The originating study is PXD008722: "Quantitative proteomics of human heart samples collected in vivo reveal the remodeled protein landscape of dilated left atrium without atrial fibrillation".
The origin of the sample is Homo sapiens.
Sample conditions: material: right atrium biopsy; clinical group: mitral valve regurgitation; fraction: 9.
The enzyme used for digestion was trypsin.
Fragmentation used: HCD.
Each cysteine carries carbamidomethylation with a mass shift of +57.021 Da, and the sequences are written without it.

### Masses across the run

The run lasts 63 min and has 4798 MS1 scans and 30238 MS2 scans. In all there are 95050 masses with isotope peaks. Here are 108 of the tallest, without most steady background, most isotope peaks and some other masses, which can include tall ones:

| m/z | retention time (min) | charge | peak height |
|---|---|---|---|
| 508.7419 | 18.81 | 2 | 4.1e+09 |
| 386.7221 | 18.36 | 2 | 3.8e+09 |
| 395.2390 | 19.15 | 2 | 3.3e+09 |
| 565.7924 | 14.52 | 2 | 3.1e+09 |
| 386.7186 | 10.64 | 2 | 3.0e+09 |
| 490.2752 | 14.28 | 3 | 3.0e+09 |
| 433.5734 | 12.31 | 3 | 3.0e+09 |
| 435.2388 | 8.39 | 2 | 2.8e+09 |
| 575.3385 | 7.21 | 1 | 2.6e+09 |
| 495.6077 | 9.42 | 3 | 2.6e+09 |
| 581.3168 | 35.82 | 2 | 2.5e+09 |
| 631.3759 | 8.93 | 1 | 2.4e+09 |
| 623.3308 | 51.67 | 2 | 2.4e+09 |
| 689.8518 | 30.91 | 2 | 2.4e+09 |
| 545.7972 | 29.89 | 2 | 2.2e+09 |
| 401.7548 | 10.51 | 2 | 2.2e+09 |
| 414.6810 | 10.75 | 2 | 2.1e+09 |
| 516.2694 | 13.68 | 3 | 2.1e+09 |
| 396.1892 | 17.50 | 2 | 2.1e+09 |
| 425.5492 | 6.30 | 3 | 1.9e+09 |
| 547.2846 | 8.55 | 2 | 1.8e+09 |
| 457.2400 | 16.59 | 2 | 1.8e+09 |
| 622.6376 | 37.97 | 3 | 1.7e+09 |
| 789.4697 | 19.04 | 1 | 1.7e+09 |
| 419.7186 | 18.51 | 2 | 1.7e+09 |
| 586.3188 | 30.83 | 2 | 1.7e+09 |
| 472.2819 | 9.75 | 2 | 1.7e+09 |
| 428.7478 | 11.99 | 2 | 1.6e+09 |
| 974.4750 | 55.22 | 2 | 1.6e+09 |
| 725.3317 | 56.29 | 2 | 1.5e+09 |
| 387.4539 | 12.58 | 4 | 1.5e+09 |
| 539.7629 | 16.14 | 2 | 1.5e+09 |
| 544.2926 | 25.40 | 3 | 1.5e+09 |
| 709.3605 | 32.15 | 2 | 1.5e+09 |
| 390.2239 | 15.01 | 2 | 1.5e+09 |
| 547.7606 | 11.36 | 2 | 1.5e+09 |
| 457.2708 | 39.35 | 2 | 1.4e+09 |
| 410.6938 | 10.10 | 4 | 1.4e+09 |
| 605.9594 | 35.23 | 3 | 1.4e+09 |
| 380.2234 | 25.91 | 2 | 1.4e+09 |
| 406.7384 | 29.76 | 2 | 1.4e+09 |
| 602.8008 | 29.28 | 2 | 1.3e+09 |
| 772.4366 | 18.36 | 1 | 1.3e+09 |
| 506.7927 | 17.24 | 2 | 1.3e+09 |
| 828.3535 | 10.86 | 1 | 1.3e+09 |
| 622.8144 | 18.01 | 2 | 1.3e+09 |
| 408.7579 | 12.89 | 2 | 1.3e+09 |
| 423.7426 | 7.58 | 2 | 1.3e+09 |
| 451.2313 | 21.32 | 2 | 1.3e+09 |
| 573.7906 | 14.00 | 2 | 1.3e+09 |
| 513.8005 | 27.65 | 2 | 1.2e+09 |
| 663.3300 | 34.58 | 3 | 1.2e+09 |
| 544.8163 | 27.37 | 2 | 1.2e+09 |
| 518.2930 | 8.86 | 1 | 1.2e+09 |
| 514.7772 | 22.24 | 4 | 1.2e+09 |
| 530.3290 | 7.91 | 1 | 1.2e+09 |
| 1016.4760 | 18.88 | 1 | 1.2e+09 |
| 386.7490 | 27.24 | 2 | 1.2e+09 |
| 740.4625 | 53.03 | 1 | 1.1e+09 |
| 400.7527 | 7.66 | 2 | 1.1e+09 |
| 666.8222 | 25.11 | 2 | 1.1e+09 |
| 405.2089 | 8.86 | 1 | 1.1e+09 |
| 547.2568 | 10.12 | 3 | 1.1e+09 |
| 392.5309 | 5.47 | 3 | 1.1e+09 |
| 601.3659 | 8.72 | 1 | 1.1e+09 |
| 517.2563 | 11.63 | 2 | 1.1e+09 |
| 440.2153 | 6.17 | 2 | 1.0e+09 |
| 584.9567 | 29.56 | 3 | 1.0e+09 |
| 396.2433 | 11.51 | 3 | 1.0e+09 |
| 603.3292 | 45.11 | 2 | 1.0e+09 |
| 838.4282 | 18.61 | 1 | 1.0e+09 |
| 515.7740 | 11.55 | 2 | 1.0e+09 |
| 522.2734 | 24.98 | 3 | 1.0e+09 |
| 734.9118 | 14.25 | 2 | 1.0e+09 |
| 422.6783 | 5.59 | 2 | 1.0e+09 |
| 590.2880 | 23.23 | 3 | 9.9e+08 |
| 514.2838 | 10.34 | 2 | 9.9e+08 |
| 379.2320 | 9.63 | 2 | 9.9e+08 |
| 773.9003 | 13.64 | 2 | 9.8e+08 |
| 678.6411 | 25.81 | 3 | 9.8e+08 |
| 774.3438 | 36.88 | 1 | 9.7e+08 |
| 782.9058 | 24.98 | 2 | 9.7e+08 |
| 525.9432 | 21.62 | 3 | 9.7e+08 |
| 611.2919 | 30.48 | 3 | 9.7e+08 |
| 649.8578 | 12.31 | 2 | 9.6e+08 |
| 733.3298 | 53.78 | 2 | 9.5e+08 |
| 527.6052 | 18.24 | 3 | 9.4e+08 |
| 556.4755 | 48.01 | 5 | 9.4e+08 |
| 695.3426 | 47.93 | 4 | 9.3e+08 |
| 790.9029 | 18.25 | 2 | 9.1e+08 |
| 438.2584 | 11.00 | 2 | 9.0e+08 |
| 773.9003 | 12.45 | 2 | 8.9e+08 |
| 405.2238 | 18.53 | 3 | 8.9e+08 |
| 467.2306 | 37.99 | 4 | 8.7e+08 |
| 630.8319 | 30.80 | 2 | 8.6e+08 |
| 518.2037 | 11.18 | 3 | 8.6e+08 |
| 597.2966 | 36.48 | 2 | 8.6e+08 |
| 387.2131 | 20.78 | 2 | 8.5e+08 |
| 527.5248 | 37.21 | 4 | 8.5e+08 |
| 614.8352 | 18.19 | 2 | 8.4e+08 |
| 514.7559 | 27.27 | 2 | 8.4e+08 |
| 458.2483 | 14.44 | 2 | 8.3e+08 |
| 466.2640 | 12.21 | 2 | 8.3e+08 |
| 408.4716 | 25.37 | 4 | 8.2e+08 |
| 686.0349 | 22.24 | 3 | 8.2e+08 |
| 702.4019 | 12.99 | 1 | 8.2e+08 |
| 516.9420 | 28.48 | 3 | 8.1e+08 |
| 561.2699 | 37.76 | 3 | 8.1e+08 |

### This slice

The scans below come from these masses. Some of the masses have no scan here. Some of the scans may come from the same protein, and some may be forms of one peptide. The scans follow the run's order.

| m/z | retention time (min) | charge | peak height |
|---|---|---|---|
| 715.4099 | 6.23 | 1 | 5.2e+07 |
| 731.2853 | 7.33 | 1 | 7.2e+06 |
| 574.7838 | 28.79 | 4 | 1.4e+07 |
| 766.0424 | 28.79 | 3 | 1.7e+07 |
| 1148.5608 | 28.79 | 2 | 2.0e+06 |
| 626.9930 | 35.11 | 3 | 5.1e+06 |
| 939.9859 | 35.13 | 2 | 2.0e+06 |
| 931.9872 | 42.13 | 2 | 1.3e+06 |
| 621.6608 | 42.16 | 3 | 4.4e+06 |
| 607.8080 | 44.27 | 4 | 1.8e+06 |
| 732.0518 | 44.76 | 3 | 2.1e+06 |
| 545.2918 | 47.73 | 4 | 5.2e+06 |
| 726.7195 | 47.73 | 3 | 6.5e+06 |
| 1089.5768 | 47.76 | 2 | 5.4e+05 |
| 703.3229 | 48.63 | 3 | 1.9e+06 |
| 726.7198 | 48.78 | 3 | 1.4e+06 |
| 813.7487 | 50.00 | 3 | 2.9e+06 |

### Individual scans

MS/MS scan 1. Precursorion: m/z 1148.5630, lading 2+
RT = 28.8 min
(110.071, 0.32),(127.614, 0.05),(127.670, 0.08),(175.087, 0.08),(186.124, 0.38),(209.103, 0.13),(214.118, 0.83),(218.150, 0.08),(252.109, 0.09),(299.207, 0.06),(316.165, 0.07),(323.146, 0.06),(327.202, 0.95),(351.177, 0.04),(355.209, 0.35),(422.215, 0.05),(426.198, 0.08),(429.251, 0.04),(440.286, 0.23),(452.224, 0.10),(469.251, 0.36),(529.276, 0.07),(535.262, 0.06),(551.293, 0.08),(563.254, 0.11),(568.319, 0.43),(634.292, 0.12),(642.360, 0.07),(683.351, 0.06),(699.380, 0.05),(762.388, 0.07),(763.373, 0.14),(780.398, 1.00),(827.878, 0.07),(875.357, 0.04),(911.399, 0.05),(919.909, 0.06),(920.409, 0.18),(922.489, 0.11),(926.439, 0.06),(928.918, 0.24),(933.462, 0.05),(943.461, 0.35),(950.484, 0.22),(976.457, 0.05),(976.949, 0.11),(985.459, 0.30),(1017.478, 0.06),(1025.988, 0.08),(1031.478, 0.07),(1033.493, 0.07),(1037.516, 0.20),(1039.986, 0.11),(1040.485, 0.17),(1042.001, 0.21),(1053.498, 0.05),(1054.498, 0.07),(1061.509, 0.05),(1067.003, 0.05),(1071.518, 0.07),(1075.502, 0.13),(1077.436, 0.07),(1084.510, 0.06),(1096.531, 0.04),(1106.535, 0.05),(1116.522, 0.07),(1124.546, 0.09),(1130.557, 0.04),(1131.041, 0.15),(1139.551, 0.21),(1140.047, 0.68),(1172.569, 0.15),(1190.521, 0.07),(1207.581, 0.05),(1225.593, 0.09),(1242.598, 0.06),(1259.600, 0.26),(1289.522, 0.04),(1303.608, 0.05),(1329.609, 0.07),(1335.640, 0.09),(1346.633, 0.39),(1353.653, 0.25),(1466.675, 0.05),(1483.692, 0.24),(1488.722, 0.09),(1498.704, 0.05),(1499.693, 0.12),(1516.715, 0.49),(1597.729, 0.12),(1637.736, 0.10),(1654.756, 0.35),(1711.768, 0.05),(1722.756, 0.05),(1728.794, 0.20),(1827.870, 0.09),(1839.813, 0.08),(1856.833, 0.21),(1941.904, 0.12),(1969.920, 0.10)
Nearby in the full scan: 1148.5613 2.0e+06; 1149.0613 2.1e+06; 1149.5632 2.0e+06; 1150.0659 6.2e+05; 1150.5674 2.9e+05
Assigned peaks:
- 780.398: y7
- 327.202: b3
- 214.118: b2
- 1140.047: p-NH3 2+
- 1516.715: b13
- 568.319: y5
- 1346.633: y12
- 186.124: a2
- 469.251: y4
- 943.461: y8
- 1654.756: y15
- 355.209: y3
- 110.071: Imm-H
- 985.459: y17 2+
- 1259.600: y11
- 1353.653: b12
- 1483.692: y13
- 928.918: y16 2+
- 440.286: b4
- 950.484: b8
- 1856.833: y16
- 1139.551: p-H2O 2+
- 1042.001: y18 2+
- 1037.516: b9
- 1728.794: b15
- 920.409: y16-NH3 2+
- 1040.485: b18 2+ 13C
- 1172.569: y10
- 763.373: y7-NH3
- 209.103: HA internal
- 1075.502: b19 2+
- 1597.729: y14
- 634.292: PDVNHA internal
- 1941.904: b17
- 1499.693: b13-NH3
- 976.949: y17-NH3 2+
- 1039.986: b18 2+
- 922.489: a8
- 563.254: PDVNH internal
- 1637.736: y15-NH3
- 1969.920: y17
- 452.224: y4-NH3
- 1488.722: a13
- 1124.546: b10
- 252.109: NH internal
- 1225.593: b11
- 1335.640: b12-H2O
- 1827.870: b16
- 218.150: y2
- 1839.813: y16-NH3
- 551.293: y5-NH3
- 426.198: PDVN internal
- 642.360: b5
- 1031.478: b18-NH3 2+
- 1329.609: y12-NH3
- 1054.498: y9-NH3
- 762.388: y7-H2O
- 1033.493: y18-NH3 2+
- 827.878: y15 2+
- 1071.518: y9
- 316.165: IW[Oxidation] internal
- 919.909: y16-H2O 2+
- 299.207: a3
- 683.351: y6
- 323.146: NHA internal
- 926.439: y8-NH3
- 976.457: y17-H2O 2+
- 1466.675: y13-NH3
- 422.215: VNHA internal
- 1711.768: b15-NH3
- 1106.535: b10-H2O
- 1498.704: b13-H2O
- 933.462: b8-NH3
- 1207.581: b11-H2O
- 699.380: b6
- 429.251: IIW[Oxidation] internal
- 351.177: VNH internal
Hits:
1) NVIIW[Oxidation]GNHSSTQYPDVNHAK | 90%

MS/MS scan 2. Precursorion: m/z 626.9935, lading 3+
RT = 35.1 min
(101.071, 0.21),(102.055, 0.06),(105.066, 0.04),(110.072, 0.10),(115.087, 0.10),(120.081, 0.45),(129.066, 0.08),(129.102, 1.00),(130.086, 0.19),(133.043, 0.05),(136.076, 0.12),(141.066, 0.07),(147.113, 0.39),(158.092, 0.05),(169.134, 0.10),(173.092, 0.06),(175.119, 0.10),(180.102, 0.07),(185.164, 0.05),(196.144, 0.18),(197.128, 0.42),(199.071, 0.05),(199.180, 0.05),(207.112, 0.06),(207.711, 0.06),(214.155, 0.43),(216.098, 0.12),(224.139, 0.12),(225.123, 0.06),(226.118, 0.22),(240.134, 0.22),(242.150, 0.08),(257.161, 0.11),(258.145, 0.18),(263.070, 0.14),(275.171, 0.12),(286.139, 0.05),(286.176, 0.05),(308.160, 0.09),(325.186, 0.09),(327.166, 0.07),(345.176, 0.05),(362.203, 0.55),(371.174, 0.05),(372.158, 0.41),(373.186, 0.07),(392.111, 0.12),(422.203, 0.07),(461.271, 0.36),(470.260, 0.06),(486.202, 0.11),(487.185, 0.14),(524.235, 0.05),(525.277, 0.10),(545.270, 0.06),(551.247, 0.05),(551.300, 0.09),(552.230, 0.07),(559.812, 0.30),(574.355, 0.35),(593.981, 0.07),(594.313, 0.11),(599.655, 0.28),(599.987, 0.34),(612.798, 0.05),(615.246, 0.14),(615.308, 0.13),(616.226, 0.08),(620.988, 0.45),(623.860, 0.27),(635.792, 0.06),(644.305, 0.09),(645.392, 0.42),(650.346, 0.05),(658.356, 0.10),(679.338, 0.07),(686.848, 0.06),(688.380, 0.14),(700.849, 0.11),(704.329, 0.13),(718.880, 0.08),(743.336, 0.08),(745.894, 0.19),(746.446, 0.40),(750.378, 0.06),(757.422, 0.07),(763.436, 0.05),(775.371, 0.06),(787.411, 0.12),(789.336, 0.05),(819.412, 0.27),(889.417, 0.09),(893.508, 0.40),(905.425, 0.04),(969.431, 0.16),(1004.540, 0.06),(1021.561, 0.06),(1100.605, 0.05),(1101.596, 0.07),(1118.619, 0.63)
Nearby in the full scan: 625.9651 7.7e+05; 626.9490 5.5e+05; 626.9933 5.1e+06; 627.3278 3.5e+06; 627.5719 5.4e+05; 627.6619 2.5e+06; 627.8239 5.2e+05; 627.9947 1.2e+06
Assigned peaks:
- 129.102: y1-H2O
- 1118.619: y10
- 362.203: y3
- 620.988: p-H2O 3+
- 120.081: Imm-F
- 214.155: a2
- 645.392: y6
- 372.158: b3-NH3
- 893.508: y8
- 746.446: y7
- 147.113: y1
- 461.271: y4
- 574.355: y5
- 559.812: y10 2+
- 819.412: y14 2+
- 623.860: y11 2+
- 226.118: PQ internal
- 101.071: a1
- 745.894: y13 2+
- 130.086: y1-NH3
- 258.145: y2-NH3
- 969.431: b8-NH3
- 688.380: y12 2+
- 487.185: b4-NH3
- 615.246: b5-H2O
- 263.070: M[Oxidation]D internal
- 392.111: M[Oxidation]DE internal
- 787.411: y14-CH4SO 2+
- 216.098: SQ internal
- 224.139: b2-H2O
- 275.171: y2
- 257.161: y2-H2O
- 700.849: b12-H2O 2+
- 486.202: b4-H2O
- 658.356: PQFTAL internal
- 325.186: b3-CH4SO
- 551.300: y10-NH3 2+
- 644.305: b11-H2O 2+
- 616.226: b5-NH3
- 242.150: b2
- 743.336: b6-H2O
- 373.186: PQF internal
- 1101.596: y10-NH3
- 225.123: b2-NH3
- 1021.561: y9
- 173.092: y3-NH3 2+
- 1004.540: y9-NH3
- 545.270: PQFTA internal
- 750.378: b13-H2O 2+
- 102.055: Imm-E
- 371.174: b3-H2O
- 286.176: TAL internal
- 1100.605: y10-H2O
- 345.176: y3-NH3
Hits:
1) QLM[Oxidation]DEKPQFTALVSQK | 99%

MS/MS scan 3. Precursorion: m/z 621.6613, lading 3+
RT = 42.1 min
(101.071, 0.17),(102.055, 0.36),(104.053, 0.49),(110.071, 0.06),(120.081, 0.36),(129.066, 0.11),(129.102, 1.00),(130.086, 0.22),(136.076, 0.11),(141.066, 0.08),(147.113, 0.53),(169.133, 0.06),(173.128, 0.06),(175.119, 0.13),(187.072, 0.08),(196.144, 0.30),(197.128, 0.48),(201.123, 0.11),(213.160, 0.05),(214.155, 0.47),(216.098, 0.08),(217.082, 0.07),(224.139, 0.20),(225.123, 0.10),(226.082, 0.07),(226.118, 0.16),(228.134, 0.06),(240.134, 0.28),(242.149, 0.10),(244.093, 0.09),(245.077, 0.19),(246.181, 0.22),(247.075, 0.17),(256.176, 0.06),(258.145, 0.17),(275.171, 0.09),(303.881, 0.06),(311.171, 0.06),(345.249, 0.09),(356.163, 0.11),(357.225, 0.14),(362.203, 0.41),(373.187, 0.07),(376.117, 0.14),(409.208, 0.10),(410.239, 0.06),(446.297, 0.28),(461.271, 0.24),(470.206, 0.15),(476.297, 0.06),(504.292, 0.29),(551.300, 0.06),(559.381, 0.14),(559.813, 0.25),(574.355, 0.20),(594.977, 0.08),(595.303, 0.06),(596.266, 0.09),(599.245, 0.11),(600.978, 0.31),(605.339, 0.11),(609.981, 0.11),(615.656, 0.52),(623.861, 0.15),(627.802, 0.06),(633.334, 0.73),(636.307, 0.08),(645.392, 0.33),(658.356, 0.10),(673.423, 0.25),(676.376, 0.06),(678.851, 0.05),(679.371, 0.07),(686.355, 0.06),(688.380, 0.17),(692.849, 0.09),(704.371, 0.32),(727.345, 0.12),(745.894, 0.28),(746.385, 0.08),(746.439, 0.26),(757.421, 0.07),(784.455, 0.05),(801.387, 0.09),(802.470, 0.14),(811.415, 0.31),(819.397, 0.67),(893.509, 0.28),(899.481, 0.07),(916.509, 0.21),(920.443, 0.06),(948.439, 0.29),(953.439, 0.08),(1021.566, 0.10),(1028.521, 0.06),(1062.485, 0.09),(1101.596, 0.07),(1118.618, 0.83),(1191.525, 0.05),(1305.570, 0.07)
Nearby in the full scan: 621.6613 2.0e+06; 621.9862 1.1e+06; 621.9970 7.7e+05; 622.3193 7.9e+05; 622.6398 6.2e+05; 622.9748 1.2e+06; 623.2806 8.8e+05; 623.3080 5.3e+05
Relative to scan 2, this peptide measures about 16.00 Da lighter. The peaks in common include scan 2's y7, y8, y9, y10, y10 2+, y11 2+, y12 2+ and y13 2+. Moved by the same mass, divided by the ion's charge: that scan's y14 2+ to 811.415.
Assigned peaks:
- 129.102: y1-H2O
- 1118.618: y10
- 147.113: y1
- 615.656: p-H2O 3+
- 104.053: Imm-M
- 214.155: a2
- 362.203: y3
- 120.081: Imm-F
- 102.055: Imm-E
- 645.392: y6
- 811.415: y14 2+
- 745.894: y13 2+
- 893.509: y8
- 746.439: y7
- 559.813: y10 2+
- 461.271: y4
- 130.086: y1-NH3
- 224.139: b2-H2O
- 574.355: y5
- 245.077: DE internal
- 101.071: a1
- 247.075: MD internal
- 688.380: y12 2+
- 258.145: y2-NH3
- 226.118: PQ internal
- 623.861: y11 2+
- 470.206: b4-H2O
- 376.117: MDE internal
- 727.345: b6-H2O
- 356.163: b3-NH3
- 599.245: b5-H2O
- 242.149: b2
- 225.123: b2-NH3
- 1021.566: y9
- 658.356: PQFTAL internal
- 692.849: b12-H2O 2+
- 275.171: y2
- 953.439: b8-NH3
- 216.098: SQ internal
- 636.307: b11-H2O 2+
- 1101.596: y10-NH3
- 373.187: b3
- 679.371: y12-H2O 2+
- 217.082: DE-CO internal
- 551.300: y10-NH3 2+
- 213.160: LV internal
Hits:
1) QLMDEKPQFTALVSQK | 99%
Likely interfering peptide: RVTFEADENENITVVK [z=3] - y2 246.181, b2 256.176, y3 345.249, b3 357.225, y4 446.297, b4 504.292, y5 559.381, b5 633.334, y6 673.423, b6 704.371, y7 802.470, b7 819.397, y8 916.509, b8 948.439, b9 1062.485, b10 1191.525, b11 1305.570

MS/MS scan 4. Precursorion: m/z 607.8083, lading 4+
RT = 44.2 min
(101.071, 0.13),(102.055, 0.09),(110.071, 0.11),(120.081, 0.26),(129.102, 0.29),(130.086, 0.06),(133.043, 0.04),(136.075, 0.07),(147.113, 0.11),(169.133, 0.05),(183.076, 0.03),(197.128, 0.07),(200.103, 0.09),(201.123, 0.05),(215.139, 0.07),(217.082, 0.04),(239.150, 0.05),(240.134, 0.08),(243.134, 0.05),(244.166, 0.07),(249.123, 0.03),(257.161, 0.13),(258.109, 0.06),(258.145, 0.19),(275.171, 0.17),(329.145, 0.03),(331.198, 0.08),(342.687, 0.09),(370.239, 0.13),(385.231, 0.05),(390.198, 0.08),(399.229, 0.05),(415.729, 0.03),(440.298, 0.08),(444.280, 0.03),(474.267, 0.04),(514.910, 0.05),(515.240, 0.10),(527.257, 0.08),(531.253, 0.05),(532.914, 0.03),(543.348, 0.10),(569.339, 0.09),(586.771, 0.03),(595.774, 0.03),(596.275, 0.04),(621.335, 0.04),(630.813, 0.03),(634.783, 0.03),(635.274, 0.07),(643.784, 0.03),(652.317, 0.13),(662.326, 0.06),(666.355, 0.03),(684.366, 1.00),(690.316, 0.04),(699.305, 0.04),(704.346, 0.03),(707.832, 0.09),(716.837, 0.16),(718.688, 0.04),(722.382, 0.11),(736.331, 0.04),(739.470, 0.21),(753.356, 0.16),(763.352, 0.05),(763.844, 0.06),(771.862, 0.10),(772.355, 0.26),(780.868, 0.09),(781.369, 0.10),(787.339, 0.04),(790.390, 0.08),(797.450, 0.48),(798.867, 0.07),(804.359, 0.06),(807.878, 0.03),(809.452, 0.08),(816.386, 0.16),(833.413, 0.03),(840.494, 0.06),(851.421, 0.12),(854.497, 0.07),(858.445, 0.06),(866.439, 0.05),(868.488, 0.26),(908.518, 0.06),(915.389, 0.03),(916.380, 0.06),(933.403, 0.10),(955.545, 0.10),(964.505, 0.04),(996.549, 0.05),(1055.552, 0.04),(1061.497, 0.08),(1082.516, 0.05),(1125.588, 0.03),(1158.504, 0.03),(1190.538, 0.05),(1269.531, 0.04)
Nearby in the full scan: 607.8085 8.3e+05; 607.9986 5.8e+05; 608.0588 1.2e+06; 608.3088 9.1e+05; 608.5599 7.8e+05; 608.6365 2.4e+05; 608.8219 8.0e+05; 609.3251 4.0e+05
Assigned peaks:
- 684.366: b6
- 797.450: b7
- 129.102: y1-H2O
- 868.488: b8
- 120.081: b2-NH3 2+
- 772.355: y12-NH3 2+
- 258.145: y2-NH3
- 275.171: y2
- 716.837: y11 2+
- 816.386: y13 2+
- 101.071: Imm-Q
- 257.161: y2-H2O
- 652.317: y10 2+
- 110.071: Imm-H
- 147.113: y1
- 933.403: y7
- 781.369: y12 2+ 13C
- 771.862: y12-H2O 2+
- 780.868: y12 2+
- 569.339: b5
- 200.103: AQ internal
- 102.055: Imm-E
- 707.832: y11-H2O 2+
- 342.687: b6 2+
- 1061.497: y8
- 390.198: y3
- 527.257: y4
- 440.298: b4
- 215.139: LE-CO internal
- 136.075: Imm-Y
- 804.359: y6
- 916.380: y7-NH3
- 258.109: QE internal
- 840.494: a8
- 130.086: y1-NH3
- 996.549: b9
- 531.253: y8 2+
- 239.150: b2-NH3
- 243.134: LE internal
- 399.229: b7 2+
- 1190.538: y9
- 718.688: b18 3+
- 787.339: y6-NH3
- 596.275: y9 2+ 13C
- 690.316: y5
- 595.774: y9 2+
- 1125.588: b10
- 915.389: y7-H2O
- 586.771: y9-H2O 2+
- 666.355: b6-H2O
- 329.145: AQE internal
- 807.878: y13-NH3 2+
Hits:
1) VRALEDLAQELEKENYHDQK | 99%

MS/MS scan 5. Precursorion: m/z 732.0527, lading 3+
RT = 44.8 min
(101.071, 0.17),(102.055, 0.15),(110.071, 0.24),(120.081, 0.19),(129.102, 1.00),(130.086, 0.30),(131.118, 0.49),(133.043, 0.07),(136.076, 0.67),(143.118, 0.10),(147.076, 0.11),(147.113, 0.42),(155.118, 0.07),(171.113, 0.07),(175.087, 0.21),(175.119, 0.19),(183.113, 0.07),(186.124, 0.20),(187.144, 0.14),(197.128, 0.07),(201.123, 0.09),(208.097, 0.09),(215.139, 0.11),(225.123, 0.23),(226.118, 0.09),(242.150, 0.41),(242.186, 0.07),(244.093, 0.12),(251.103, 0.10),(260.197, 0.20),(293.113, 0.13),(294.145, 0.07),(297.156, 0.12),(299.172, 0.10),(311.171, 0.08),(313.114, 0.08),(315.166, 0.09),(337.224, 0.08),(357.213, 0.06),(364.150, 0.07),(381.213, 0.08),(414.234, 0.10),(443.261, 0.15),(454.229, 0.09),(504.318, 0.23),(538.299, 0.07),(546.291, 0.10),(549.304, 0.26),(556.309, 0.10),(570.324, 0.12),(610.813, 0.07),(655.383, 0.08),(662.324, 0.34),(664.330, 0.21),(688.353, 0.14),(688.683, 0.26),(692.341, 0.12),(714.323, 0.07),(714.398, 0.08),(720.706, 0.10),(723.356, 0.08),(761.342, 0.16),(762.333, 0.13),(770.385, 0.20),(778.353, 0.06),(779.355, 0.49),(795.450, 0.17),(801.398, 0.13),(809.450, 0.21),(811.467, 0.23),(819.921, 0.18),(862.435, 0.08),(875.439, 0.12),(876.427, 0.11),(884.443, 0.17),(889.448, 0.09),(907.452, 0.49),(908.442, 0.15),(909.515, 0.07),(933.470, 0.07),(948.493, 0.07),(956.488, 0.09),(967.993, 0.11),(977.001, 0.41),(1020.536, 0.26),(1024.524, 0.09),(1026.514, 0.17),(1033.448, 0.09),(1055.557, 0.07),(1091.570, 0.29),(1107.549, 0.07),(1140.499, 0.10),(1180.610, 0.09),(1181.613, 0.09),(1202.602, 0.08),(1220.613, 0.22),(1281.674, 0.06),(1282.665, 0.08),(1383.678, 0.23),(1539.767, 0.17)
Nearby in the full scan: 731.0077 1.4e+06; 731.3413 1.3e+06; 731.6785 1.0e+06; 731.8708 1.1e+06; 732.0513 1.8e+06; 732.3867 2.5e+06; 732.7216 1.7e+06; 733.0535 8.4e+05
Assigned peaks:
- 129.102: y1-H2O
- 136.076: Imm-Y
- 907.452: y7
- 779.355: y6
- 147.113: y1
- 242.150: b2
- 977.001: y17 2+
- 130.086: y1-NH3
- 1091.570: y9
- 1020.536: y8
- 549.304: y4
- 811.467: b8
- 1383.678: y11
- 225.123: b2-NH3
- 1220.613: y10
- 664.330: y5
- 186.124: GK internal
- 260.197: y2
- 770.385: y13 2+
- 819.921: y14 2+
- 884.443: y15 2+
- 1539.767: y13
- 101.071: Imm-Q
- 761.342: y6-H2O
- 102.055: Imm-E
- 762.333: y6-NH3
- 293.113: YE internal
- 297.156: GKE-H2O internal
- 875.439: y15-H2O 2+
- 692.341: y11 2+
- 414.234: GKEV internal
- 556.309: b5
- 299.172: b3
- 546.291: y9 2+
- 889.448: y7-H2O
- 1024.524: b18 2+
- 315.166: GKE internal
- 454.229: y7 2+
- 655.383: b6
- 1202.602: y10-H2O
- 610.813: y10 2+
- 948.493: y16 2+
- 242.186: y2-H2O
- 538.299: b5-H2O
- 364.150: YEA internal
- 357.213: KEV internal
Hits:
1) LQGKEVGVYEALKDDSW[Oxidation]LK | 75%

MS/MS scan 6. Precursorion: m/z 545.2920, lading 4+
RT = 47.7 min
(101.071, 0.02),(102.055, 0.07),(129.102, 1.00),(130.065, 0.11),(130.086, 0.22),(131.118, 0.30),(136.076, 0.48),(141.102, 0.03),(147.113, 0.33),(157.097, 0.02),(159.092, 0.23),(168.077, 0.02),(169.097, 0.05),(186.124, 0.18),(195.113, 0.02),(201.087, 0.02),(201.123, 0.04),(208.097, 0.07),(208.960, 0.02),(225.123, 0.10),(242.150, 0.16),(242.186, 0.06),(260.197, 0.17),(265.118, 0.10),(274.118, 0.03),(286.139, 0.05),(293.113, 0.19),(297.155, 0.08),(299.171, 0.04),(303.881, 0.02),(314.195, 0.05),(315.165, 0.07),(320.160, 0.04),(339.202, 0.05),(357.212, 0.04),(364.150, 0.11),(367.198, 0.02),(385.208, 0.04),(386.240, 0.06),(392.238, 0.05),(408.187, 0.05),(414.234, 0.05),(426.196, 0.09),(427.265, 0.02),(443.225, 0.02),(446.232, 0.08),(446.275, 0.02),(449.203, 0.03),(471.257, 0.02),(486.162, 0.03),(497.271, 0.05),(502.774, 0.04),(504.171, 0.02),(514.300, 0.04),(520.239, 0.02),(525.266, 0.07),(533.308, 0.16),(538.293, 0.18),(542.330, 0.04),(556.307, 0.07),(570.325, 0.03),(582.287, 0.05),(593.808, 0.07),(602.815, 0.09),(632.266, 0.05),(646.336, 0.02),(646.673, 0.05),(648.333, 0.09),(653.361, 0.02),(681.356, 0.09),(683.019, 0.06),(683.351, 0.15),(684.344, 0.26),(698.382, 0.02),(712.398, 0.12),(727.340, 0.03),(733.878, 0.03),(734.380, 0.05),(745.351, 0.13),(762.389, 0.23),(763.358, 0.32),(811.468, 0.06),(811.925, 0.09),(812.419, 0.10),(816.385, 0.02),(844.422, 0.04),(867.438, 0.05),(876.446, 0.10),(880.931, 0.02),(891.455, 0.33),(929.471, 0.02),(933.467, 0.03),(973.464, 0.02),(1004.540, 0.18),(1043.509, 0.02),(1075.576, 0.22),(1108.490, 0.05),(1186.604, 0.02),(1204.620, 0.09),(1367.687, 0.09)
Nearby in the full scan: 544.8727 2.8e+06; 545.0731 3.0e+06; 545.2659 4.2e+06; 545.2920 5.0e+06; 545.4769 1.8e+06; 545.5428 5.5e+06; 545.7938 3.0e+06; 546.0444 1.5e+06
Assigned peaks:
- 129.102: y1-H2O
- 136.076: Imm-Y
- 147.113: y1
- 891.455: y7
- 763.358: y6
- 684.344: y11 2+
- 159.092: Imm-W
- 762.389: y13 2+
- 130.086: y1-NH3
- 1075.576: y9
- 293.113: YE internal
- 538.293: y9 2+
- 186.124: GK internal
- 1004.540: y8
- 260.197: y2
- 242.150: b2
- 533.308: y4
- 745.351: y6-H2O
- 712.398: b7
- 364.150: YEA internal
- 225.123: b2-NH3
- 265.118: YE-CO internal
- 876.446: y15 2+
- 811.925: y14 2+
- 648.333: y5
- 602.815: y10 2+
- 1204.620: y10
- 1367.687: y11
- 297.155: GKE-H2O internal
- 446.232: y7 2+
- 593.808: y10-H2O 2+
- 315.165: GKE internal
- 102.055: Imm-E
- 556.307: b5
- 811.468: b8
- 242.186: y2-H2O
- 286.139: EVG internal
- 734.380: y12 2+ 13C
- 339.202: KEV-H2O internal
- 867.438: y15-H2O 2+
- 414.234: GKEV internal
- 385.208: EVGV internal
- 320.160: GVY internal
- 502.774: y8 2+
- 299.171: b3
- 357.212: KEV internal
- 274.118: SW internal
- 449.203: GVYE internal
- 733.878: y12 2+
- 157.097: VG internal
- 101.071: Imm-Q
- 446.275: y3
- 646.336: y17 3+
- 1186.604: y10-H2O
- 201.087: EA internal
- 443.225: QGKE internal
- 427.265: b4
- 504.171: DDSW internal
Hits:
1) LQGKEVGVYEALKDDSWLK | 99%

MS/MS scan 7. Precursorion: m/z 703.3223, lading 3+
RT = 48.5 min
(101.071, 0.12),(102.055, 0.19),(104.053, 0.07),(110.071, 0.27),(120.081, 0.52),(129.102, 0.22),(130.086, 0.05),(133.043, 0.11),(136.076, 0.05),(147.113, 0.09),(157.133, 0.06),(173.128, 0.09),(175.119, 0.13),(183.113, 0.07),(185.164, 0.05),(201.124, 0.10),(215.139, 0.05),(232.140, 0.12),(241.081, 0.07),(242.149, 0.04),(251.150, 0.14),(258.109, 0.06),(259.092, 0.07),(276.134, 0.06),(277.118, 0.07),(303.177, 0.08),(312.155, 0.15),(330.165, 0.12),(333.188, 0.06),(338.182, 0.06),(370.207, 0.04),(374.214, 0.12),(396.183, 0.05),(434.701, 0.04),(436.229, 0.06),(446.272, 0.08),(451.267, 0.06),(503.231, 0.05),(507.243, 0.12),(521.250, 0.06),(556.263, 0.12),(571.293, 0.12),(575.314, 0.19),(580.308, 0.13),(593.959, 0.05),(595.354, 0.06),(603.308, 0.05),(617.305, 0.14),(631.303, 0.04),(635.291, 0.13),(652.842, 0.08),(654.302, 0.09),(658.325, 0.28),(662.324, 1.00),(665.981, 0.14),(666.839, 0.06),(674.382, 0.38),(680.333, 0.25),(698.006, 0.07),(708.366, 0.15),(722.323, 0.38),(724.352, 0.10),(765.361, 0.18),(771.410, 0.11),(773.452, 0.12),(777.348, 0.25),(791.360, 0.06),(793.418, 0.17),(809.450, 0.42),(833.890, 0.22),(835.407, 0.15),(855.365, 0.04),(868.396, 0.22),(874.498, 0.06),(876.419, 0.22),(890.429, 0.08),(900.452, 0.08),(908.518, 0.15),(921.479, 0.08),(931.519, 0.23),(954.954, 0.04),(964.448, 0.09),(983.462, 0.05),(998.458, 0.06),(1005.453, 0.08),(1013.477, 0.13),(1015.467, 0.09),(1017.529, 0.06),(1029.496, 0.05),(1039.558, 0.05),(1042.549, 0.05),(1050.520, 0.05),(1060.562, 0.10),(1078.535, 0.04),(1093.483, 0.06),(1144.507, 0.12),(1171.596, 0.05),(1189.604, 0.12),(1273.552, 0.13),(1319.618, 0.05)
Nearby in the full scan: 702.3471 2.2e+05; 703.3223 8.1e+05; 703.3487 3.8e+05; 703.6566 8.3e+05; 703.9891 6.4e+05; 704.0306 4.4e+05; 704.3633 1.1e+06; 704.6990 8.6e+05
Assigned peaks:
- 120.081: Imm-F
- 722.323: y7
- 658.325: y7-CH4SO
- 110.071: Imm-H
- 868.396: b7
- 102.055: Imm-E
- 835.407: y8
- 708.366: b6
- 312.155: ELS-H2O internal
- 580.308: b5
- 1273.552: b10
- 635.291: y6
- 175.119: y1
- 1144.507: b9
- 374.214: y4
- 330.165: ELS internal
- 571.293: y6-CH4SO
- 232.140: y2
- 101.071: Imm-Q
- 133.043: Imm-C(cam)
- 771.410: y8-CH4SO
- 201.124: b2
- 173.128: a2
- 964.448: y9
- 1015.467: b8
- 900.452: y9-CH4SO
- 303.177: y3
- 104.053: Imm-M
- 183.113: b2-H2O
- 338.182: b3
- 451.267: b4
- 521.250: y5
- 1093.483: y10
- 1029.496: y10-CH4SO
- 434.701: b7 2+
Hits:
1) ISHLEQCFEELSNM[Oxidation]AAGR | 99%
Likely interfering peptide: LHTEAQIQEEGTVVELTGR [z=3] - b2 251.150, y3 333.188, y4 446.272, y5 575.314, y6 674.382, b6 680.333, y7 773.452, b7 793.418, y8 874.498, b8 921.479, y9 931.519, b9 1050.520, y10 1060.562, y11 1189.604

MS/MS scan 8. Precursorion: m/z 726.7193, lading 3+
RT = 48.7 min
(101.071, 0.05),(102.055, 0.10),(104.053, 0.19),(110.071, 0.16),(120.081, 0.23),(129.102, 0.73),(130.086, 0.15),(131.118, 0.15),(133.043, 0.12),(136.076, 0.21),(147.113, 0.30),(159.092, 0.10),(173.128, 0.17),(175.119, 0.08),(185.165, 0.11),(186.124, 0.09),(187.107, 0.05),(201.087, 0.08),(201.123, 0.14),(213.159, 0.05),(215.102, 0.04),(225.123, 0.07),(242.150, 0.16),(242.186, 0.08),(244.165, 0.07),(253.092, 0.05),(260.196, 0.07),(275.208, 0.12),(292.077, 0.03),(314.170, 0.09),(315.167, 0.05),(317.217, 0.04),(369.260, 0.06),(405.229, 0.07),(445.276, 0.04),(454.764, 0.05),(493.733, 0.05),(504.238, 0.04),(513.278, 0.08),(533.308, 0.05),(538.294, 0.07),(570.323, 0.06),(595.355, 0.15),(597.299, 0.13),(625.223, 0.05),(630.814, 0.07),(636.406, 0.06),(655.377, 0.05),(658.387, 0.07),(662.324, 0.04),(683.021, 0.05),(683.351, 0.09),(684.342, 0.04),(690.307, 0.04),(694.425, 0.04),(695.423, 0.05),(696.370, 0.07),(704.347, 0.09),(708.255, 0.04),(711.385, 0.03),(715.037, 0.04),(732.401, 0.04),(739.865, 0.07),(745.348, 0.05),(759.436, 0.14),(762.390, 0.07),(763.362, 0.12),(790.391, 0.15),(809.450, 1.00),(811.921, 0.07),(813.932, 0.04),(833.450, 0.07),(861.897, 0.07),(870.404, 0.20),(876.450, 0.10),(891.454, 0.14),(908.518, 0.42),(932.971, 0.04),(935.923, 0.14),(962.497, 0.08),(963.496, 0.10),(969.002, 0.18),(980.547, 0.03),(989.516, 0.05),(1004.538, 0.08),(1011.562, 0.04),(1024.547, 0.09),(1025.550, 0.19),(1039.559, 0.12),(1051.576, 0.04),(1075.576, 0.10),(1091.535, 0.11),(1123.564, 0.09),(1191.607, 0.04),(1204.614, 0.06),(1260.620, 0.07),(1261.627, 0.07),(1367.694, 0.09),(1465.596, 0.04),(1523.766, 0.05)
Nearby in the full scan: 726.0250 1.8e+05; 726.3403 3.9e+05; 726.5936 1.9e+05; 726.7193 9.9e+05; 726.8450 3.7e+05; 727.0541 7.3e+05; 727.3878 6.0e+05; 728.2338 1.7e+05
The same neutral mass as scan 6, at another charge. Shared peaks include that scan's y9, y9 2+, y10, y11, y11 2+, y13 2+, y14 2+ and y15 2+.
Assigned peaks:
- 129.102: y1-H2O
- 147.113: y1
- 136.076: Imm-Y
- 969.002: y17 2+
- 242.150: b2
- 130.086: y1-NH3
- 891.454: y7
- 763.362: y6
- 876.450: y15 2+
- 102.055: Imm-E
- 1075.576: y9
- 159.092: Imm-W
- 314.170: EAL internal
- 1367.694: y11
- 1004.538: y8
- 242.186: y2-H2O
- 225.123: b2-NH3
- 260.196: y2
- 538.294: y9 2+
- 762.390: y13 2+
- 811.921: y14 2+
- 1204.614: y10
- 533.308: y4
- 101.071: Imm-Q
- 1523.766: y13
- 745.348: y6-H2O
- 315.167: GKE internal
- 655.377: b6
- 684.342: y11 2+
Hits:
1) LQGKEVGVYEALKDDSWLK | 99%

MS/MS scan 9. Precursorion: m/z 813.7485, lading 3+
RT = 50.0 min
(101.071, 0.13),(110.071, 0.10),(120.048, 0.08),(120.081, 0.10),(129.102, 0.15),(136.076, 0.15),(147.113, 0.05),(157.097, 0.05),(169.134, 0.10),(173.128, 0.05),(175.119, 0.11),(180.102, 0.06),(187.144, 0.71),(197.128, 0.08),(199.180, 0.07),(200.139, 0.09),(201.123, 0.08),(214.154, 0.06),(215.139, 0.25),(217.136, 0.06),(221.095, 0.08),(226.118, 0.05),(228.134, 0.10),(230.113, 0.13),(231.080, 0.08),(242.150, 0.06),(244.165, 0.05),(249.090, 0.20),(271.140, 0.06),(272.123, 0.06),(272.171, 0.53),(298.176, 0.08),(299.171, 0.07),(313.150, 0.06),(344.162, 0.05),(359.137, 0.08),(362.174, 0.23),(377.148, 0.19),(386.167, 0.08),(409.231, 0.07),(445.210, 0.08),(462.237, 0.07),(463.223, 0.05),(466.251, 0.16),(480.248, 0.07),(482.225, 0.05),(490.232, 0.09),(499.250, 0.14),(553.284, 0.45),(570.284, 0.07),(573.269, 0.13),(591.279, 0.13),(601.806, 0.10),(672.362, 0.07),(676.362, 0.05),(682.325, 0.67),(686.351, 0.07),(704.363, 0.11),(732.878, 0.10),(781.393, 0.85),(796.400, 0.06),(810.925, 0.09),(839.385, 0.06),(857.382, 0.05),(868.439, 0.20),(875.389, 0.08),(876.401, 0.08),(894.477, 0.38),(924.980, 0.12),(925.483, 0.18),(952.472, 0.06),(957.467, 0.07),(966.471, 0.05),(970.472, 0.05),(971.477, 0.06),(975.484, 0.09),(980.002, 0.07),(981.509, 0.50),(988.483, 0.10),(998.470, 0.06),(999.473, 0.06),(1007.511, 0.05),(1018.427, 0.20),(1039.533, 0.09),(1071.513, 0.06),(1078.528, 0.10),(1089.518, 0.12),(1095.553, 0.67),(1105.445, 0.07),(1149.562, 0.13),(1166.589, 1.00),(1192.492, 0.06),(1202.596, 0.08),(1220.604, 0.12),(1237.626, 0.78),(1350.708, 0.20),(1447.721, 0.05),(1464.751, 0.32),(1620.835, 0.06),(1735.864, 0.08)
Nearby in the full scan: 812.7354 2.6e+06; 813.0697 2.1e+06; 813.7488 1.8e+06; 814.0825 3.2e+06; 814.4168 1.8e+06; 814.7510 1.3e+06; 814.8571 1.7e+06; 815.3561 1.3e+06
Assigned peaks:
- 1166.589: y11
- 781.393: y7
- 1237.626: y12
- 187.144: a2
- 1095.553: y10
- 682.325: y6
- 272.171: y2
- 981.509: y9
- 553.284: y5
- 894.477: y8
- 1464.751: y14
- 215.139: b2
- 362.174: b3
- 868.439: y17 2+
- 249.090: M[Oxidation]T internal
- 1350.708: y13
- 377.148: M[Oxidation]TQ internal
- 925.483: y18 2+ 13C
- 466.251: y4
- 129.102: GV-CO internal
- 591.279: b5
- 230.113: TQ internal
- 101.071: Imm-Q
- 573.269: b5-H2O
- 1149.562: y11-NH3
- 1220.604: y12-NH3
- 924.980: y18 2+
- 1089.518: b10
- 175.119: y1
- 704.363: b6
- 732.878: y14 2+
- 1078.528: y10-NH3
- 228.134: NL internal
- 110.071: Imm-H
- 1039.533: y20 2+
- 810.925: y16 2+
- 200.139: NL-CO internal
- 490.232: LM[Oxidation]TQ internal
- 975.484: b9
- 359.137: M[Oxidation]TQ-H2O internal
- 231.080: M[Oxidation]T-H2O internal
- 197.128: b2-H2O
- 201.123: SL internal
- 221.095: M[Oxidation]T-CO internal
- 445.210: b4-H2O
- 298.176: b3-CH4SO
- 386.167: DGVN internal
- 1735.864: y17
- 1202.596: b11
- 409.231: y3
- 980.002: y19-H2O 2+
- 299.171: NLA internal
- 686.351: b6-H2O
- 957.467: b9-H2O
- 214.154: QI-CO internal
- 1071.513: b10-H2O
- 271.140: GVN internal
- 242.150: QI internal
- 272.123: DGV internal
- 1620.835: y16
- 344.162: b3-H2O
- 1447.721: y14-NH3
- 173.128: SL-CO internal
- 463.223: b4
- 157.097: GV internal
Hits:
1) TLM[Oxidation]TQIDGVNLAANSLVESGHPR | 99%

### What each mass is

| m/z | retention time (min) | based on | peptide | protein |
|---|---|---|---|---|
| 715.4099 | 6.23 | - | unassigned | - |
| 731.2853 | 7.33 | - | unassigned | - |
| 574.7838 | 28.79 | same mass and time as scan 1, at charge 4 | NVIIW[Oxidation]GNHSSTQYPDVNHAK | MDH1 |
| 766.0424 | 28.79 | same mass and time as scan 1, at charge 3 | NVIIW[Oxidation]GNHSSTQYPDVNHAK | MDH1 |
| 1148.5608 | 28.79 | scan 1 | NVIIW[Oxidation]GNHSSTQYPDVNHAK | MDH1 |
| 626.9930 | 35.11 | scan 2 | QLM[Oxidation]DEKPQFTALVSQK | SPTB |
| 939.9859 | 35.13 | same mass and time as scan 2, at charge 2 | QLM[Oxidation]DEKPQFTALVSQK | SPTB |
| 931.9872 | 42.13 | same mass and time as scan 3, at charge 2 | QLMDEKPQFTALVSQK | SPTB |
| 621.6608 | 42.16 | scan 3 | QLMDEKPQFTALVSQK | SPTB |
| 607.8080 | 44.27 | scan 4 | VRALEDLAQELEKENYHDQK | SPTB |
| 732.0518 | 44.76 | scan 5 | LQGKEVGVYEALKDDSW[Oxidation]LK (uncertain) | MDH1, if the peptide is right |
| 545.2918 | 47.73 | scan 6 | LQGKEVGVYEALKDDSWLK | MDH1 |
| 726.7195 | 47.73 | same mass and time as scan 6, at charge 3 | LQGKEVGVYEALKDDSWLK | MDH1 |
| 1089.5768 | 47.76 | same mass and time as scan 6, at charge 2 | LQGKEVGVYEALKDDSWLK | MDH1 |
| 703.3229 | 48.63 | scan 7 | ISHLEQCFEELSNM[Oxidation]AAGR | SPTB |
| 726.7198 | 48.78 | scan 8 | LQGKEVGVYEALKDDSWLK | MDH1 |
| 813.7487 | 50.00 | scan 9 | TLM[Oxidation]TQIDGVNLAANSLVESGHPR | SPTB |

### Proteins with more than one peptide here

- Scans 1, 6 and 8: 2 peptides of Malate dehydrogenase, cytoplasmic (MDH1, P40925). These scans cover residues 180-199 and 202-220 of its 334 residues. Scan 5 may belong here too.
- Scans 2, 3, 4, 7 and 9: 4 peptides of Spectrin beta chain, erythrocytic (SPTB, P11277). These scans cover residues 478-497, 612-629, 899-921 and 1338-1353 of its 2137 residues.